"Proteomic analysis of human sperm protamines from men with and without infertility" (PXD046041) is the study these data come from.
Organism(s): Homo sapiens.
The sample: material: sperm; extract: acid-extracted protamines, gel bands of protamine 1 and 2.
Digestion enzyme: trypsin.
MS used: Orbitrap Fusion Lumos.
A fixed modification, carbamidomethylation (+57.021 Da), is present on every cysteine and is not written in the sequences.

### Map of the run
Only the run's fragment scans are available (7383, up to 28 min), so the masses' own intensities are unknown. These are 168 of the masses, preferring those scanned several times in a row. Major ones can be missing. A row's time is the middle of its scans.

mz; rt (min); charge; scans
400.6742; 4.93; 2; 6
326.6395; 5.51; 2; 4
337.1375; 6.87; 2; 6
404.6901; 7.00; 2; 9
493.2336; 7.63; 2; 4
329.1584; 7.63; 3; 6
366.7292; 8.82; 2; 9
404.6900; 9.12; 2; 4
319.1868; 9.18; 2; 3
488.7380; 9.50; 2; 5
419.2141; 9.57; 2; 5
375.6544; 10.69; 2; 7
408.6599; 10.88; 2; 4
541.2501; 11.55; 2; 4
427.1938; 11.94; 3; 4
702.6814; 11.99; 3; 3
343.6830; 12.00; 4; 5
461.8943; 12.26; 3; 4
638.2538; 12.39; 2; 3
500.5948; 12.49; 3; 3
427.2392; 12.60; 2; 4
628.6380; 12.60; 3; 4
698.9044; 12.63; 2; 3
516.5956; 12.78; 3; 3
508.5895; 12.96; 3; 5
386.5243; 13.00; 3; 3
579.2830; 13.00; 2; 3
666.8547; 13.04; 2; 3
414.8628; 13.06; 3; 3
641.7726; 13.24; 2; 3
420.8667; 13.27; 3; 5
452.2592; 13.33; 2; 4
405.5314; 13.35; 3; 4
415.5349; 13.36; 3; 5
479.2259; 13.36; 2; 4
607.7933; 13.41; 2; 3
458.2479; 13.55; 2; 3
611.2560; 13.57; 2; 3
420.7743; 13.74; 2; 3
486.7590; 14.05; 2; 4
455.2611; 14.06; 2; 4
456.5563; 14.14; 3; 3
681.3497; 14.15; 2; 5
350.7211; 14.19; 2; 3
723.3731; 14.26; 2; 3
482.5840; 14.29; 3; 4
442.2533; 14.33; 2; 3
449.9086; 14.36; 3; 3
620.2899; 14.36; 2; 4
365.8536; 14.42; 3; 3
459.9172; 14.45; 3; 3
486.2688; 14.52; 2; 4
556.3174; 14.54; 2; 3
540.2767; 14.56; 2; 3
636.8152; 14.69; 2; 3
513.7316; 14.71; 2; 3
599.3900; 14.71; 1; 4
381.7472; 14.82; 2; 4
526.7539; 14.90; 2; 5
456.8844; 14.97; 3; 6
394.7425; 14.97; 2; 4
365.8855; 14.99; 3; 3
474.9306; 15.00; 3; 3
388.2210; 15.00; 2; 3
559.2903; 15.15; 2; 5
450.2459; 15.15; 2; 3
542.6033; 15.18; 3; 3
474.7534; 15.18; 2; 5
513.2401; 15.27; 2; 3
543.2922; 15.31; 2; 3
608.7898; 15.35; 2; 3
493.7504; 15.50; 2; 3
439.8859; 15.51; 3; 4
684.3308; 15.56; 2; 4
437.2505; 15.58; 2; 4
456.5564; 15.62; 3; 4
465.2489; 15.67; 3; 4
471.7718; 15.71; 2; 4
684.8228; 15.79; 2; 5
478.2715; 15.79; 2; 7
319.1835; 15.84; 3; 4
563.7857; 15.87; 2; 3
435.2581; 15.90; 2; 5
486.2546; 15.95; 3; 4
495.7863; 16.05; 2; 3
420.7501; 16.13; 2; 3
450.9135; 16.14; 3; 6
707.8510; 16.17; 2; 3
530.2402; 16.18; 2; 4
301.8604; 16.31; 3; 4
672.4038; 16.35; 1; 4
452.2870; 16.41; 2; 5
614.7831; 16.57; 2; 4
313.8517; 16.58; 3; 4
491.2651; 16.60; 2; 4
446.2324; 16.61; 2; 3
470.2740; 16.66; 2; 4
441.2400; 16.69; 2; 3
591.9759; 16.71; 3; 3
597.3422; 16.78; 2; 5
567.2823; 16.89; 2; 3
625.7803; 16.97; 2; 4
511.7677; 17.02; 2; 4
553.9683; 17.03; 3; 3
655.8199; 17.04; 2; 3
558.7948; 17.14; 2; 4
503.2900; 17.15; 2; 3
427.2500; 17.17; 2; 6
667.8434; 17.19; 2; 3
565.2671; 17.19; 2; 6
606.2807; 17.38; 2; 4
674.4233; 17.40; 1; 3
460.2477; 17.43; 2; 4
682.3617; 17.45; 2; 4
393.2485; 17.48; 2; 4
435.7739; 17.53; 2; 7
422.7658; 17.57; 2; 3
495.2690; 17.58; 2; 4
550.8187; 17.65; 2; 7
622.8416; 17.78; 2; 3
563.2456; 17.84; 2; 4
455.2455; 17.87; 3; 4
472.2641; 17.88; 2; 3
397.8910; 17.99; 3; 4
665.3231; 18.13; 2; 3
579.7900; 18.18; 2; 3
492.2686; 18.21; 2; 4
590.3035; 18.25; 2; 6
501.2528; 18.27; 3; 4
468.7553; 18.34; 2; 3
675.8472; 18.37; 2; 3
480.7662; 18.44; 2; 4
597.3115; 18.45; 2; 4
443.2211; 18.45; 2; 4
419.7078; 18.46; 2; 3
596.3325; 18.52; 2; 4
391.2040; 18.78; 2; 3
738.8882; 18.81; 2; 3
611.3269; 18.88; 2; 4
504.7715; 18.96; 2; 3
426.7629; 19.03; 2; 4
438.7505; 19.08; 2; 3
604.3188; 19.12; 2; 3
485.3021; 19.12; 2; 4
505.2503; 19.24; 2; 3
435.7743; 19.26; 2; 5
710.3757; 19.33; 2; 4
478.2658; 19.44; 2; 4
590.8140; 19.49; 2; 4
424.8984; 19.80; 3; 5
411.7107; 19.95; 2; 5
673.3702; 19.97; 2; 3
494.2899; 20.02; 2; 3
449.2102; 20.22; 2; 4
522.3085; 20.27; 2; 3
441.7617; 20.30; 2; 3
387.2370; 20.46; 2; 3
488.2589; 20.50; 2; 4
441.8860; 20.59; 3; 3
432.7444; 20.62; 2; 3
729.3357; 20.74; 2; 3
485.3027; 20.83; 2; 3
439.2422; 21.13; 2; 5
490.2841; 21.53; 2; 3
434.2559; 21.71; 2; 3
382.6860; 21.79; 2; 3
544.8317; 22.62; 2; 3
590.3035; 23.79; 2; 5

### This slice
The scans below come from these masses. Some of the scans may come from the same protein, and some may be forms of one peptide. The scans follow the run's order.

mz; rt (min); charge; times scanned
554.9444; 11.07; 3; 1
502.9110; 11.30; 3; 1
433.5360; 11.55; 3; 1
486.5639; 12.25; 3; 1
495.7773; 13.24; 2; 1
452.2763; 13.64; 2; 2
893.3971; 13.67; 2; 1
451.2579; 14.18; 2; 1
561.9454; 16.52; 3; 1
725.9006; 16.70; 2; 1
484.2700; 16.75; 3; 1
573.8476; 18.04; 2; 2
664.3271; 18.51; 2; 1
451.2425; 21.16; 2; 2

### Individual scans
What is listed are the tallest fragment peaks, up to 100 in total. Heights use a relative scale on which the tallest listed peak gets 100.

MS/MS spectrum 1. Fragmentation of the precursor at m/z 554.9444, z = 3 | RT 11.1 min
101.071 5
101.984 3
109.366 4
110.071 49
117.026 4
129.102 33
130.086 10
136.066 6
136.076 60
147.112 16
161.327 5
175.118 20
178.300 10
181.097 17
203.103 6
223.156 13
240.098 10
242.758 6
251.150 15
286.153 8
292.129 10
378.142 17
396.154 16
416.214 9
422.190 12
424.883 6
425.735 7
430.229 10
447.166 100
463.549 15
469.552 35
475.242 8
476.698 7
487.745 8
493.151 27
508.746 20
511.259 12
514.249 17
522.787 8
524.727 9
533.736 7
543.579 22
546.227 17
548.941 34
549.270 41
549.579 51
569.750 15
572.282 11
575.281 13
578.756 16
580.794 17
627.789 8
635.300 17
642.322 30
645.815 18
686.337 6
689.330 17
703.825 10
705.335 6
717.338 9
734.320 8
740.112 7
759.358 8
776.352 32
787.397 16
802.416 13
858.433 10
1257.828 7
Ion assignments: y1 +K at 147.112, y4 +GPE at 430.229, y6 +QQ at 686.337, y7 +T at 787.397, y9 2+ +PH at 511.259, y10 2+ +Q at 575.281, y12 2+ +VE at 689.330, b2 +RE at 286.153, b5 +VEQ at 642.322, b11 2+ at 645.815, y1-H2O at 129.102, y1-NH3 at 130.086, b7-H2O at 858.433, precursor-H2O 3+ at 548.941, precursor-NH3 3+ at 549.270, immonium Q at 101.071, immonium H at 110.071
Proposed peptides:
1. REVEQPHTQQGPEK, 99%
From: Leucine-rich repeat-containing protein 37A (LRRC37A, A6NMS7) (or a close relative)

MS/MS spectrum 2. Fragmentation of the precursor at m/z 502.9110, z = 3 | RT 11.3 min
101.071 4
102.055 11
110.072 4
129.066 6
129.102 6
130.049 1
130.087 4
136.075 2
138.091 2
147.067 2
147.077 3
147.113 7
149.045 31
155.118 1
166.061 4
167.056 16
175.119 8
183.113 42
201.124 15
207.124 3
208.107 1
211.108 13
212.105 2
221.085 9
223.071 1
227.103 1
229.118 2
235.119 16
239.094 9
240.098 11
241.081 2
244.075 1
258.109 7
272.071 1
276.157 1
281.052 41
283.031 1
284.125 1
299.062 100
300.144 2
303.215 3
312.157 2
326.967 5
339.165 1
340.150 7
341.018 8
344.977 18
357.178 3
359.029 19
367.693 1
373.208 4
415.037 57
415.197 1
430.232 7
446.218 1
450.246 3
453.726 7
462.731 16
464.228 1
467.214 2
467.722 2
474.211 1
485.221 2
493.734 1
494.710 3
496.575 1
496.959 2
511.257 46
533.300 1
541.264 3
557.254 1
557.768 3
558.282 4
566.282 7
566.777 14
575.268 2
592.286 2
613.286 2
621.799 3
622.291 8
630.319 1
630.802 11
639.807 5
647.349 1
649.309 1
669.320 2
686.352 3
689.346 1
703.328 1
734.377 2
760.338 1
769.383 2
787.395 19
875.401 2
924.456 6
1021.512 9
Against scan 1, this peptide measures about 156.10 Da lighter. Recurring here: scan 1's y1, y4, y6, y7, y9 2+ and y12 2+.
Ion assignments: y1 +K at 147.113, y2 +E at 276.157, y3 +P at 373.208, y4 +G at 430.232, y5 +Q at 558.282, y6 +Q at 686.352, y7 +T at 787.395, y8 +H at 924.456, y8 2+ at 462.731, y9 +P at 1021.512, y9 2+ at 511.257, y11 2+ +EQ at 639.807, y12 2+ +V at 689.346, b2 +EV at 229.118, y1-H2O at 129.102, y1-NH3 at 130.087, y5-NH3 at 541.264, y6-NH3 at 669.320, y7-H2O at 769.383, y8-H2O 2+ at 453.726, y10-H2O 2+ at 566.282, y10-NH3 2+ at 566.777, y11-H2O 2+ at 630.802, b2-H2O at 211.108, b3-H2O at 340.150, a1 at 102.055, a2 at 201.124, internal-GPE at 284.125, internal-VEQ-H2O at 339.165, internal-VEQ at 357.178, internal-TQQG at 415.197, internal-QPHT at 464.228, internal-PHTQQ at 592.286, internal-PHTQQG at 649.309, immonium Q at 101.071, immonium H at 110.072
Proposed peptides:
1. EVEQPHTQQGPEK, 99%
From: Leucine-rich repeat-containing protein 37A (LRRC37A, A6NMS7) (or a close relative)

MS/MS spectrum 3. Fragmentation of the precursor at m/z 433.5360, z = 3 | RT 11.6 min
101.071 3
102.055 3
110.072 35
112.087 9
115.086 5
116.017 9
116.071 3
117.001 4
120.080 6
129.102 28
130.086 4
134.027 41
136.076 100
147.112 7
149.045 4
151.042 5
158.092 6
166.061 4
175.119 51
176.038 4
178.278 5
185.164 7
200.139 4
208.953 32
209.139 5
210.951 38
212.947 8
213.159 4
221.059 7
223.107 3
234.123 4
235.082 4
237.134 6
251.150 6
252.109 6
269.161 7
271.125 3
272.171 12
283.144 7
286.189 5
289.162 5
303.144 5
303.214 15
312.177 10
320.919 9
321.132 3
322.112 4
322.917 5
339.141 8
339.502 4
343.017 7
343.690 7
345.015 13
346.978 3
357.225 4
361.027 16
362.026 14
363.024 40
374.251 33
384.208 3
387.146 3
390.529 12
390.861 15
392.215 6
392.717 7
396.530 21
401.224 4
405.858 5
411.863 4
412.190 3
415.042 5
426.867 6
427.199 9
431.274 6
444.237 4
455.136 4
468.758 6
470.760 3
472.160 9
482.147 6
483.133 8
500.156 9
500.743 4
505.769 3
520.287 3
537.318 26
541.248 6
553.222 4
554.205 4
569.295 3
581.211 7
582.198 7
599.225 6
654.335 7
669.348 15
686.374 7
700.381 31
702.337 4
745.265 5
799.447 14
Ion assignments: y1 +R at 175.119, y2 +K at 303.214, y3 +A at 374.251, y4 +Y at 537.318, y4 2+ at 269.161, y5 +Y at 700.381, y6 +V at 799.447, y7 2+ +H at 468.758, b4 at 500.156, b5 +V at 599.225, y1-NH3 at 158.092, y2-NH3 at 286.189, y3-NH3 at 357.225, y4-NH3 at 520.287, b4-H2O at 482.147, b4-NH3 at 483.133, b5-H2O at 581.211, b5-NH3 at 582.198, b6-NH3 at 745.265, a4 at 472.160, immonium H at 110.072, immonium R-NH3 at 112.087, immonium Y at 136.076
Proposed peptides:
1. CSN[Deamidated]HVYYAKR, 98%
From: Acrosin-binding protein (ACRBP, Q8NEB7)

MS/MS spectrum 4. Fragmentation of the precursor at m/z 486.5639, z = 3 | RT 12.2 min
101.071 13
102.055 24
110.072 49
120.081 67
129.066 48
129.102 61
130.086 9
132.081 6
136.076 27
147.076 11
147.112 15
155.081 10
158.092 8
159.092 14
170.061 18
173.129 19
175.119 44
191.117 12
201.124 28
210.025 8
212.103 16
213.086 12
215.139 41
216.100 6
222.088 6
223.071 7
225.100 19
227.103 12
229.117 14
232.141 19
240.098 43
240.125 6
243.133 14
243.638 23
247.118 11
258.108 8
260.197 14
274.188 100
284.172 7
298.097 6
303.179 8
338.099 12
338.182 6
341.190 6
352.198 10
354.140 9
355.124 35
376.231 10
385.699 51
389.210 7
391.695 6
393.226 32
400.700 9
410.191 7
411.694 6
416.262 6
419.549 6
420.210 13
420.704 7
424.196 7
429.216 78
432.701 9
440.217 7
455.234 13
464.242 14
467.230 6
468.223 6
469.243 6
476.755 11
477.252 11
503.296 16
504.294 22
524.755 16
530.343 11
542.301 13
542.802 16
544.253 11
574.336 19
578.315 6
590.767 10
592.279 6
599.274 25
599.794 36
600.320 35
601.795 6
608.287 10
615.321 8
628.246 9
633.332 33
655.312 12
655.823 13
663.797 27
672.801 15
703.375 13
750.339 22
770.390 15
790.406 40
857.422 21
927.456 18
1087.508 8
Ion assignments: y1 +R at 175.119, y2 +Q at 303.179, y3 +L at 416.262, y4 +S at 503.296, y5 +A at 574.336, y6 +E at 703.375, y7 +S at 790.406, y8 +H at 927.456, y8 2+ at 464.242, y9 +C at 1087.508, y9 2+ at 544.253, y10 2+ +Q at 608.287, y11 2+ +E at 672.801, b2 +LE at 243.133, y1-NH3 at 158.092, y4-NH3 2+ at 243.638, y8-H2O 2+ at 455.234, y10-H2O 2+ at 599.274, y11-H2O 2+ at 663.797, a2 at 215.139, internal-HSE at 354.140, immonium Q at 101.071, immonium E at 102.055, immonium H at 110.072
Proposed peptides:
1. LEQCHSEASLQR, 99%
From: Acrosin-binding protein (ACRBP, Q8NEB7)

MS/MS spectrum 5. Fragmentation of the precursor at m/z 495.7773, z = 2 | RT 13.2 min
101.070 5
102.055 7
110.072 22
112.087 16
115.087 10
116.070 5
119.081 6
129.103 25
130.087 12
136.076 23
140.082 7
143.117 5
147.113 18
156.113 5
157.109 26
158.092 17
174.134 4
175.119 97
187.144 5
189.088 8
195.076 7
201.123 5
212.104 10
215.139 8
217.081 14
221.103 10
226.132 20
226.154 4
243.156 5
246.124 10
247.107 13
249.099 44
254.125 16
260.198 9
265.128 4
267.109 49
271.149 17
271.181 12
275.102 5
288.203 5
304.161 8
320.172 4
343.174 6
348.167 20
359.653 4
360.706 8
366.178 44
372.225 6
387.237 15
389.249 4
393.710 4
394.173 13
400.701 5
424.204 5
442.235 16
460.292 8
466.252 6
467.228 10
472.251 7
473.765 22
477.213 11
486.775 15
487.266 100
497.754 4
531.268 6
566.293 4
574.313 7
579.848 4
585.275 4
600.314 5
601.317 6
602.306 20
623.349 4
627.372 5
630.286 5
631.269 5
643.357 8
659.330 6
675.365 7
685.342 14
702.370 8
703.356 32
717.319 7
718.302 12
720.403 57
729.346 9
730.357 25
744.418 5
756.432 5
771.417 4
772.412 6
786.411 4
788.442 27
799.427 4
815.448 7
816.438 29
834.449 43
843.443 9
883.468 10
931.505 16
Ion assignments: y1 +R at 175.119, y2 +L at 288.203, y3 +T at 389.249, y4 +A at 460.292, y5 +Y at 623.349, y6 +P at 720.403, y6 2+ at 360.706, y7 +N at 834.449, b2 +RN at 271.149, b4 +PY at 531.268, b5 +A at 602.306, b6 +T at 703.356, b7 +L at 816.438, y1-H2O at 157.109, y1-NH3 at 158.092, y2-NH3 at 271.181, y3-NH3 at 372.225, b2-NH3 at 254.125, b5-NH3 at 585.275, b6-H2O at 685.342, b6-H2O 2+ at 343.174, a2 at 243.156, a5 at 574.313, a7 at 788.442, precursor-H2O 2+ at 486.775, precursor-NH3 2+ at 487.266, internal-TL-CO at 187.144, internal-NP at 212.104, internal-TL at 215.139, immonium R-NH3 at 112.087, immonium Y at 136.076
Proposed peptides:
1. RNPYATLR, 99%
From: Cilia- and flagella-associated protein 141 (CFAP141, Q5VU69)

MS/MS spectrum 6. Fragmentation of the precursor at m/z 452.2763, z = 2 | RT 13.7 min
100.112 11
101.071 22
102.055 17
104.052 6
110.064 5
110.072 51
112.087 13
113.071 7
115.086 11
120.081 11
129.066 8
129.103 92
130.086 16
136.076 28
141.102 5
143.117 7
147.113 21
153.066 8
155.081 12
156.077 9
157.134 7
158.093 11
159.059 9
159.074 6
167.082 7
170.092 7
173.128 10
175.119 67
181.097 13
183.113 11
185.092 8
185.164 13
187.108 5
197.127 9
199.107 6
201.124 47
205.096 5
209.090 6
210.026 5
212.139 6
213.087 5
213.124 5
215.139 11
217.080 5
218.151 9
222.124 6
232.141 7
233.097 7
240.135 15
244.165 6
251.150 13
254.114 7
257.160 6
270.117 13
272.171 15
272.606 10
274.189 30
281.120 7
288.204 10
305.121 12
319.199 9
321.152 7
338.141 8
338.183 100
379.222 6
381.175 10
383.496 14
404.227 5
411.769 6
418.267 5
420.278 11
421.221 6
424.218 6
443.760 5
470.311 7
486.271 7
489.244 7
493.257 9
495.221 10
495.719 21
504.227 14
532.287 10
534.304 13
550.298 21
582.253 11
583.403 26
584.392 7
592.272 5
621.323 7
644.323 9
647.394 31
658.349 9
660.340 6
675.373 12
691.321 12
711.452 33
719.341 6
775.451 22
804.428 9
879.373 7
Ion assignments: y1 +R at 175.119, y2 +V at 274.189, y3 +M[Oxidation] at 421.221, y4 +L at 534.304, y5 +L at 647.394, y6 +Q at 775.451, b2 +KQ at 257.160, y1-NH3 at 158.093, y4-CH4SO at 470.311, y6-CH4SO at 711.452, b2-NH3 at 240.135, precursor-CH4SO 2+ at 420.278, precursor-NH3 2+ at 443.760, immonium Q at 101.071, immonium M at 104.052, immonium R-NH3 at 112.087
Proposed peptides:
1. KQLLM[Oxidation]VR, 99%
From: Cilia- and flagella-associated protein 141 (CFAP141, Q5VU69)

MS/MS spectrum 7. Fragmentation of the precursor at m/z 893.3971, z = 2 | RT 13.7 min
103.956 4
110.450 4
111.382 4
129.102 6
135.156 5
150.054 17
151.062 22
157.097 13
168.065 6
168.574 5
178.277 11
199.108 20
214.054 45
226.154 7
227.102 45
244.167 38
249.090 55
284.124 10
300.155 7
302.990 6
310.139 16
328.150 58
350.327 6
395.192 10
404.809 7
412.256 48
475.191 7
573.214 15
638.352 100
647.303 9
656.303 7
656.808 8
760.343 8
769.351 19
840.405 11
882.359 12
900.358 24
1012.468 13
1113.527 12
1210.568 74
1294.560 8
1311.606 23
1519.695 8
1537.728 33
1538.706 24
Ion assignments: y2 +PK at 244.167, y4 +PA at 412.256, y6 +PQ[Deamidated] at 638.352, y8 +SD at 840.405, y10 +GD at 1012.468, y11 +T at 1113.527, y12 +P at 1210.568, y13 +T at 1311.606, y13 2+ at 656.303, y15 +PE at 1537.728, y15 2+ at 769.351, b2 +TM[Oxidation] at 249.090, b4 +PE at 475.191, y1-H2O at 129.102, y2-H2O at 226.154, y13-NH3 at 1294.560, y13-H2O 2+ at 647.303, y15-H2O at 1519.695, y15-H2O 2+ at 760.343, internal-TP at 199.108, internal-PE at 227.102, internal-TPT at 300.155, internal-PET-H2O at 310.139, internal-PET at 328.150, internal-PQ[Deamidated]PA at 395.192, internal-PTGDSD at 573.214, y13 2+ M+1 at 656.808
Proposed peptides:
1. TM[Oxidation]PETPTGDSDPQ[Deamidated]PAPK, 98%
From: Sperm protein associated with the nucleus on the X chromosome B1 (SPANXB1, Q9NS25)

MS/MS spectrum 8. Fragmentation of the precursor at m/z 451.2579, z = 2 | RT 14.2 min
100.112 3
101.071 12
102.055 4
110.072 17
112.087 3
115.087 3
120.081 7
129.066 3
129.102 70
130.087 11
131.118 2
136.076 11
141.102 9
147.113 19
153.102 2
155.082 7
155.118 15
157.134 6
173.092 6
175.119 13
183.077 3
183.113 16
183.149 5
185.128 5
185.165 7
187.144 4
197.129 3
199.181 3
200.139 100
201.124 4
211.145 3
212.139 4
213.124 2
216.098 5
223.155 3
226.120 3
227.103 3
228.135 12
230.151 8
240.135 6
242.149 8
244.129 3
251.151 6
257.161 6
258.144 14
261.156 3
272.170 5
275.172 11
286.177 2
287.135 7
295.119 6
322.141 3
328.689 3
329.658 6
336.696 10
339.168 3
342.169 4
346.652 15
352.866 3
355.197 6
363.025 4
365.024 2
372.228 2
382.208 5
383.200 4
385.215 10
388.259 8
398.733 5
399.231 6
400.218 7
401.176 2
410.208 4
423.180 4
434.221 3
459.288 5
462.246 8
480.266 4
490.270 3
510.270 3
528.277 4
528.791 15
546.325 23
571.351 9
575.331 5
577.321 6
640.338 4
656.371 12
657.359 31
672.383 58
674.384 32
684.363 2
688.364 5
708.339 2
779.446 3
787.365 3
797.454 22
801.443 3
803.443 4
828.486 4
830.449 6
Ion assignments: y1 +K at 147.113, y2 +Q at 275.172, y3 +L at 388.259, y4 +A at 459.288, y4 2+ at 230.151, y5 +S at 546.325, y6 +Q at 674.384, b2 +NI at 228.135, y1-H2O at 129.102, y1-NH3 at 130.087, y2-H2O at 257.161, y2-NH3 at 258.144, y6-H2O at 656.371, y6-NH3 at 657.359, y6-H2O 2+ at 328.689, b3-NH3 at 339.168, a2 at 200.139, internal-QSA at 287.135, internal-IQSA at 400.218, immonium Q at 101.071
Proposed peptides:
1. NIQSALQK, 95%
From: Tripartite motif-containing protein 42 (TRIM42, Q8IWZ5)

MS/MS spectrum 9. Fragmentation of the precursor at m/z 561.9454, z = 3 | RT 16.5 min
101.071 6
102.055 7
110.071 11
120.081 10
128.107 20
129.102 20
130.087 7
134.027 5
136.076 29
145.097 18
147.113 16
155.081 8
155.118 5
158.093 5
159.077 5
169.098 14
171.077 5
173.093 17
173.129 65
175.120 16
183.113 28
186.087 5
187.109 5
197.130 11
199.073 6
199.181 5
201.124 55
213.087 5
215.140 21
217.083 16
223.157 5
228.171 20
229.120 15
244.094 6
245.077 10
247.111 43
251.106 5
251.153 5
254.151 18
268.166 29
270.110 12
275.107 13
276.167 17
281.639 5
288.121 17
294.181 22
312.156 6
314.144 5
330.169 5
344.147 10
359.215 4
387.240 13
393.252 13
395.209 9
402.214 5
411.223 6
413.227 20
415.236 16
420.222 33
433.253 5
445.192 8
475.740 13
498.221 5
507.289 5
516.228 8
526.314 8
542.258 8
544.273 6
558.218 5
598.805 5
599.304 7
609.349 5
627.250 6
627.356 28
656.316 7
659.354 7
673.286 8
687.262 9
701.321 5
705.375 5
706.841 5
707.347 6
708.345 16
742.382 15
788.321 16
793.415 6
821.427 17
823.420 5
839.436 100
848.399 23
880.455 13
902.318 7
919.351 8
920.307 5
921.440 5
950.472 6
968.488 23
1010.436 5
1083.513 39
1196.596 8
Ion assignments: y1 +R at 175.120, y2 +T at 276.167, y3 +H at 413.227, y4 +L at 526.314, y5 +T at 627.356, y6 +D at 742.382, y7 +P at 839.436, y7 2+ at 420.222, y8 +E at 968.488, y9 +D at 1083.513, y9 2+ at 542.258, y10 +L at 1196.596, y10 2+ at 598.805, y11 2+ +D at 656.316, y12 2+ +T at 706.841, b2 +VT at 201.124, y1-NH3 at 158.093, y3-H2O at 395.209, y5-H2O at 609.349, y7-H2O at 821.427, y7-H2O 2+ at 411.223, y8-H2O at 950.472, y8-H2O 2+ at 475.740, b2-H2O at 183.113, b3-H2O at 254.151, a2 at 173.129, internal-TA-CO at 145.097, internal-TA-H2O at 155.081, internal-TA at 173.093, internal-TL-H2O at 197.130, internal-TD-H2O at 199.073, internal-PD at 213.087, internal-TL at 215.140, internal-TD at 217.083, internal-LH-CO at 223.157, internal-DL at 229.120, internal-DE at 245.077, internal-LH at 251.153, internal-ATD-H2O at 270.110, internal-ATD at 288.121, internal-TDL-H2O at 312.156, internal-TDL at 330.169, internal-DLD at 344.147, internal-TDLD at 445.192, immonium E at 102.055, immonium H at 110.071, y10 2+ M+1 at 599.304, y12 2+ M+1 at 707.347
Proposed peptides:
1. VTATDLDEPDTLHTR, 99%
From: Desmocollin-1 (DSC1, Q08554), a common contaminant

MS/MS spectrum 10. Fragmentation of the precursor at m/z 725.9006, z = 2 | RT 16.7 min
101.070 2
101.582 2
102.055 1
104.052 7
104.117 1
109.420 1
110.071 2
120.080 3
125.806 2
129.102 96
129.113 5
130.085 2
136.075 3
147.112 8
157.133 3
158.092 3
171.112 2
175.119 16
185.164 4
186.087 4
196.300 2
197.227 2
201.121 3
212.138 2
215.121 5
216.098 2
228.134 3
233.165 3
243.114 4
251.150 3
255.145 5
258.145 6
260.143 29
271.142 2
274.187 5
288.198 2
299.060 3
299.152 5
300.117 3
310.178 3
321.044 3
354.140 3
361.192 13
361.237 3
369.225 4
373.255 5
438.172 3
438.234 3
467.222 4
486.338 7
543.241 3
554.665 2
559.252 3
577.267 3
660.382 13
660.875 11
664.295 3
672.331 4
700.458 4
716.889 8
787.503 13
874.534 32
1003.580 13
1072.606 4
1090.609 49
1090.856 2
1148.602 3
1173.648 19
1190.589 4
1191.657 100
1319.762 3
Ion assignments: y1 +R at 175.119, y2 +V at 274.187, y3 +V at 373.255, y4 +L at 486.338, y7 +STI at 787.503, y8 +S at 874.534, y9 +E at 1003.580, y10 +S at 1090.609, y11 +T at 1191.657, y12 +K at 1319.762, y12 2+ at 660.382, b2 +MK at 260.143, b3 +T at 361.192, b5 +SE at 577.267, b6 +S at 664.295, y1-NH3 at 158.092, y10-H2O at 1072.606, y11-H2O at 1173.648, b2-NH3 at 243.114, b5-H2O at 559.252, precursor-H2O 2+ at 716.889, immonium E at 102.055, immonium M at 104.052, immonium R at 129.113
Proposed peptides:
1. MKTSESSTILVVR, 99%
From: Sperm protein associated with the nucleus on the X chromosome B1 (SPANXB1, Q9NS25) (or a close relative)

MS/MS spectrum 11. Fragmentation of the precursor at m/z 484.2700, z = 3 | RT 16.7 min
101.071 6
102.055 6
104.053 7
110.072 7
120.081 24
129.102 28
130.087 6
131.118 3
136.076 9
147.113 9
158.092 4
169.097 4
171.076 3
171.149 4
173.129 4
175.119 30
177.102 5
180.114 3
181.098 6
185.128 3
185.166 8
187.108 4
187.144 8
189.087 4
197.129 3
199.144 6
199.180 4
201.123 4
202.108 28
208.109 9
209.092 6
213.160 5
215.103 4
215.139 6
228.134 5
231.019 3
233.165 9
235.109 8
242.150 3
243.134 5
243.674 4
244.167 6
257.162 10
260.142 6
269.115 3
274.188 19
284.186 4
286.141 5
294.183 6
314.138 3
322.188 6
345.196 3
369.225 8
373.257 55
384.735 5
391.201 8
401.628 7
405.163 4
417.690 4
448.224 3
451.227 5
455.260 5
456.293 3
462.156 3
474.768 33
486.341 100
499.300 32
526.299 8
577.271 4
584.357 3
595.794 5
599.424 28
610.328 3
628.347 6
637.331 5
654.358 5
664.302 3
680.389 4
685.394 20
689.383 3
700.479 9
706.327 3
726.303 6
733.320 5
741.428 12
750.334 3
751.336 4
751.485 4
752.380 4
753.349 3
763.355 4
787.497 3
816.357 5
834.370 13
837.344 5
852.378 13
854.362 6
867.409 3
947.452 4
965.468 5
Same neutral mass as scan 10, at another charge and at about the same time. Recurring here: scan 10's b2, b5, b6, y1, y2, y3, y4 and y7.
Ion assignments: y1 +R at 175.119, y2 +V at 274.188, y3 +V at 373.257, y4 +L at 486.341, y4 2+ at 243.674, y5 +I at 599.424, y6 +T at 700.479, y7 +S at 787.497, b2 +MK at 260.142, b3 2+ +T at 181.098, b4 +S at 448.224, b5 +E at 577.271, b6 +S at 664.302, b7 +S at 751.336, b8 +T at 852.378, b9 +I at 965.468, y1-NH3 at 158.092, y2-NH3 at 257.162, b7-H2O at 733.320, b8-H2O at 834.370, b8-H2O 2+ at 417.690, b9-H2O at 947.452, internal-TSES at 405.163, immonium E at 102.055, immonium M at 104.053
Proposed peptides:
1. MKTSESSTILVVR, 98%
From: Sperm protein associated with the nucleus on the X chromosome B1 (SPANXB1, Q9NS25) (or a close relative)

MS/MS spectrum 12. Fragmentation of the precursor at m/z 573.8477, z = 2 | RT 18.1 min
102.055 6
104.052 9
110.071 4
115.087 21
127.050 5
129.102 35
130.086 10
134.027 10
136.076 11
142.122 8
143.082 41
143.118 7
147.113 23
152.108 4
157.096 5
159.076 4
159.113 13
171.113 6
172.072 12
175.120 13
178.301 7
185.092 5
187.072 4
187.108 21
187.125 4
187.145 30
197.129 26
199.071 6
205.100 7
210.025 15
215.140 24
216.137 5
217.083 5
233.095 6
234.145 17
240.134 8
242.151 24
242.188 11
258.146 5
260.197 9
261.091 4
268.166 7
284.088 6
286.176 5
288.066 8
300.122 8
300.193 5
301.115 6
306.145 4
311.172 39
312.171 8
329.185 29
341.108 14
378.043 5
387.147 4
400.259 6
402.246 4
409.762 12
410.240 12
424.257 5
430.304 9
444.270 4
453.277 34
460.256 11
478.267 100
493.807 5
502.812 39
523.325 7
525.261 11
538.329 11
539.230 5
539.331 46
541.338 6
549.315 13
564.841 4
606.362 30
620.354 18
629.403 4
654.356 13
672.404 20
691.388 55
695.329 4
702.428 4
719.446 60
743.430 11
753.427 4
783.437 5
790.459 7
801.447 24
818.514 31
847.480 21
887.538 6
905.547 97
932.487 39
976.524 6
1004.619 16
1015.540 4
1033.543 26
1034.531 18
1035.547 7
Ion assignments: y1 +K at 147.113, y2 +S at 234.145, y4 +PF at 478.267, y5 +K at 606.362, y6 +L at 719.446, y7 +V at 818.514, y7 2+ at 409.762, y8 +S at 905.547, y8 2+ at 453.277, y9 +V at 1004.619, y9 2+ at 502.812, y10 2+ +A at 538.329, b2 +AA at 143.082, b3 +V at 242.151, b4 +S at 329.185, b6 +VL at 541.338, y1-H2O at 129.102, y1-NH3 at 130.086, y2-H2O at 216.137, y4-H2O at 460.256, y8-H2O at 887.538, y8-H2O 2+ at 444.270, y9-H2O 2+ at 493.807, b4-H2O at 311.172, b5-H2O at 410.240, b6-H2O at 523.325, a2 at 115.087, precursor-H2O 2+ at 564.841, internal-AV-CO at 143.118, internal-VS-CO at 159.113, internal-AV at 171.113, internal-VS at 187.108, internal-AVS-H2O at 240.134, internal-LK at 242.188, internal-AVS at 258.146, internal-VSV-H2O at 268.166, internal-VSV at 286.176, internal-SVL at 300.193
Proposed peptides:
1. AAVSVLKPFSK, 99%
From: Leucine-rich repeat-containing protein 37A (LRRC37A, A6NMS7) (or a close relative)
Probable second peptide in the scan: ITMENQGILK (2+), giving b2 at 215.140, y2 at 260.197, y4 at 430.304, y6 at 672.404, y7 at 801.447, y8 at 932.487, y9 at 1033.543

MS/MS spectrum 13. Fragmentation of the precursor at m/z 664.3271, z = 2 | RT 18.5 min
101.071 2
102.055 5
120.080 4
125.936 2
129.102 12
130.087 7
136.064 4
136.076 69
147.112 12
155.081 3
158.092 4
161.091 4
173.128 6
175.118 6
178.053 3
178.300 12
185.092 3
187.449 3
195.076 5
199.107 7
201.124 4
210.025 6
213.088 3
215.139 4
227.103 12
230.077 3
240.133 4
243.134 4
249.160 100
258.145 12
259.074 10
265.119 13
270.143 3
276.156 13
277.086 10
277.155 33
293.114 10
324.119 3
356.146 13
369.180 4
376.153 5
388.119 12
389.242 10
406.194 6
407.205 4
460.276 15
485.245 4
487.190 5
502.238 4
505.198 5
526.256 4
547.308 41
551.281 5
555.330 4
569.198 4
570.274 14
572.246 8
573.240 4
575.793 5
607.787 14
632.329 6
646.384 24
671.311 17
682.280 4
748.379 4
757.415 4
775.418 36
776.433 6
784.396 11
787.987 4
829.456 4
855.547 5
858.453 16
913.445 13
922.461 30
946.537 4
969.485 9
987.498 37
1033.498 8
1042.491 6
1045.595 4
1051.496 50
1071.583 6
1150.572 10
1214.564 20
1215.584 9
Ion assignments: y1 +K at 147.112, y2 +E at 276.156, y3 +L at 389.242, y4 +A at 460.276, y5 +S at 547.308, y6 +V at 646.384, y7 +E at 775.418, y8 +M[Oxidation] at 922.461, y9 +E at 1051.496, y9 2+ at 526.256, y10 +Y at 1214.564, y10 2+ at 607.787, b2 +IY at 277.155, b3 +E at 406.194, b5 +M[Oxidation]E at 682.280, y1-H2O at 129.102, y1-NH3 at 130.087, y2-H2O at 258.145, y7-H2O at 757.415, y8-CH4SO at 858.453, y9-CH4SO at 987.498, y9-H2O at 1033.498, y10-CH4SO at 1150.572, a2 at 249.160, precursor-CH4SO 2+ at 632.329, internal-LE-CO at 215.139, internal-LE at 243.134, internal-EM[Oxidation]-H2O at 259.074, internal-YE-CO at 265.119, internal-EM[Oxidation] at 277.086, internal-YE at 293.114, internal-M[Oxidation]EV at 376.153, internal-EM[Oxidation]EV at 505.198, immonium E at 102.055, immonium Y at 136.076
Proposed peptides:
1. IYEM[Oxidation]EVSALEK, 99%
From: Uncharacterized protein C5orf52 (C5orf52, A6NGY3)

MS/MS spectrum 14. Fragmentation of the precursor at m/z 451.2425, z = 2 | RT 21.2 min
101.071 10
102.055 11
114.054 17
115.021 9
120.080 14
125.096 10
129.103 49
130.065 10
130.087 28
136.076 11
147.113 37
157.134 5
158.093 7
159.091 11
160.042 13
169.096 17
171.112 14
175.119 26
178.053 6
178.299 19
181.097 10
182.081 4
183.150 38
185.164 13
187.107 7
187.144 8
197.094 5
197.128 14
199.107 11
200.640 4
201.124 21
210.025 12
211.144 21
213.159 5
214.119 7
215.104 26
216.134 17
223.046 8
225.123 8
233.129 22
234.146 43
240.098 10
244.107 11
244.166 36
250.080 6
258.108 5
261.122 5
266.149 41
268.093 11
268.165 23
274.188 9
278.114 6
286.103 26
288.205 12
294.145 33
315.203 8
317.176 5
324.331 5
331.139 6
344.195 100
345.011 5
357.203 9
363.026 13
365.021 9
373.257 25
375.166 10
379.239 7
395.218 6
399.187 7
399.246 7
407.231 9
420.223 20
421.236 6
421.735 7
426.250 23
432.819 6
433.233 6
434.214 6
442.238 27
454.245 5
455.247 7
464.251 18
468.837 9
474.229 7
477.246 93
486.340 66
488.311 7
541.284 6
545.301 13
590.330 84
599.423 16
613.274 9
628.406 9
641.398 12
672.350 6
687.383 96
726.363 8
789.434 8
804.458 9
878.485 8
Ion assignments: y1 +K at 147.113, y2 +S at 234.146, y3 +W at 420.223, y4 +G at 477.246, y5 +L at 590.330, y6 +P at 687.383, y6 2+ at 344.195, b1 +[Acetyl]-A at 114.054, b2 +T at 215.104, y1-H2O at 129.103, y1-NH3 at 130.087, y2-H2O at 216.134, b2-H2O at 197.094, b3-H2O at 294.145, b4-H2O at 407.231, b5-H2O at 464.251, a2 at 187.107, precursor-H2O 2+ at 442.238, internal-PLG at 268.165, internal-GWS at 331.139, internal-PLGW at 454.245, immonium W at 159.091
Proposed peptides:
1. [Acetyl]-ATPLGWSK, 99%
From: Spermatogenesis-associated protein 24 (SPATA24, Q86W54)

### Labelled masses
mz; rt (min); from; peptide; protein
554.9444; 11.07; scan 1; REVEQPHTQQGPEK; LRRC37A (or a close relative)
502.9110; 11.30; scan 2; EVEQPHTQQGPEK; LRRC37A (or a close relative)
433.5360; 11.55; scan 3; CSN[Deamidated]HVYYAKR; ACRBP
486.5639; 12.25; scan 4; LEQCHSEASLQR; ACRBP
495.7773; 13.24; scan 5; RNPYATLR; CFAP141
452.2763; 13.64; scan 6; KQLLM[Oxidation]VR; CFAP141
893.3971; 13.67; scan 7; TM[Oxidation]PETPTGDSDPQ[Deamidated]PAPK; SPANXB1
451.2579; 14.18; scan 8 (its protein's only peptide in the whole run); NIQSALQK; TRIM42 (rests on one peptide)
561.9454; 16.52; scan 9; VTATDLDEPDTLHTR; DSC1, a contaminant
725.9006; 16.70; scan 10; MKTSESSTILVVR; SPANXB1 (or a close relative)
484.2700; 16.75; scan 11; MKTSESSTILVVR; SPANXB1 (or a close relative)
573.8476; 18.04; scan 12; AAVSVLKPFSK; LRRC37A (or a close relative)
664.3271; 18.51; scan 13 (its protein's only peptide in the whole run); IYEM[Oxidation]EVSALEK; C5orf52 (rests on one peptide)
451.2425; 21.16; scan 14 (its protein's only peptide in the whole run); [Acetyl]-ATPLGWSK; SPATA24 (rests on one peptide)

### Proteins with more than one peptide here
- Scans 1, 2 and 12: 3 peptides of Leucine-rich repeat-containing protein 37A (LRRC37A, A6NMS7). These scans cover residues 1212-1225 and 1243-1253 of its 1700 residues. Each could also come from a close relative.
- Scans 3 and 4: 2 peptides of Acrosin-binding protein (ACRBP, Q8NEB7). These scans cover residues 111-120 and 382-393 of its 543 residues.
- Scans 5 and 6: 2 peptides of Cilia- and flagella-associated protein 141 (CFAP141, Q5VU69). These scans cover residues 43-50 and 64-70 of its 101 residues.
- Scans 7, 10 and 11: 2 peptides of Sperm protein associated with the nucleus on the X chromosome B1 (SPANXB1, Q9NS25). These scans cover residues 30-46 and 48-60 of its 103 residues. 1 of the peptides could also come from a close relative.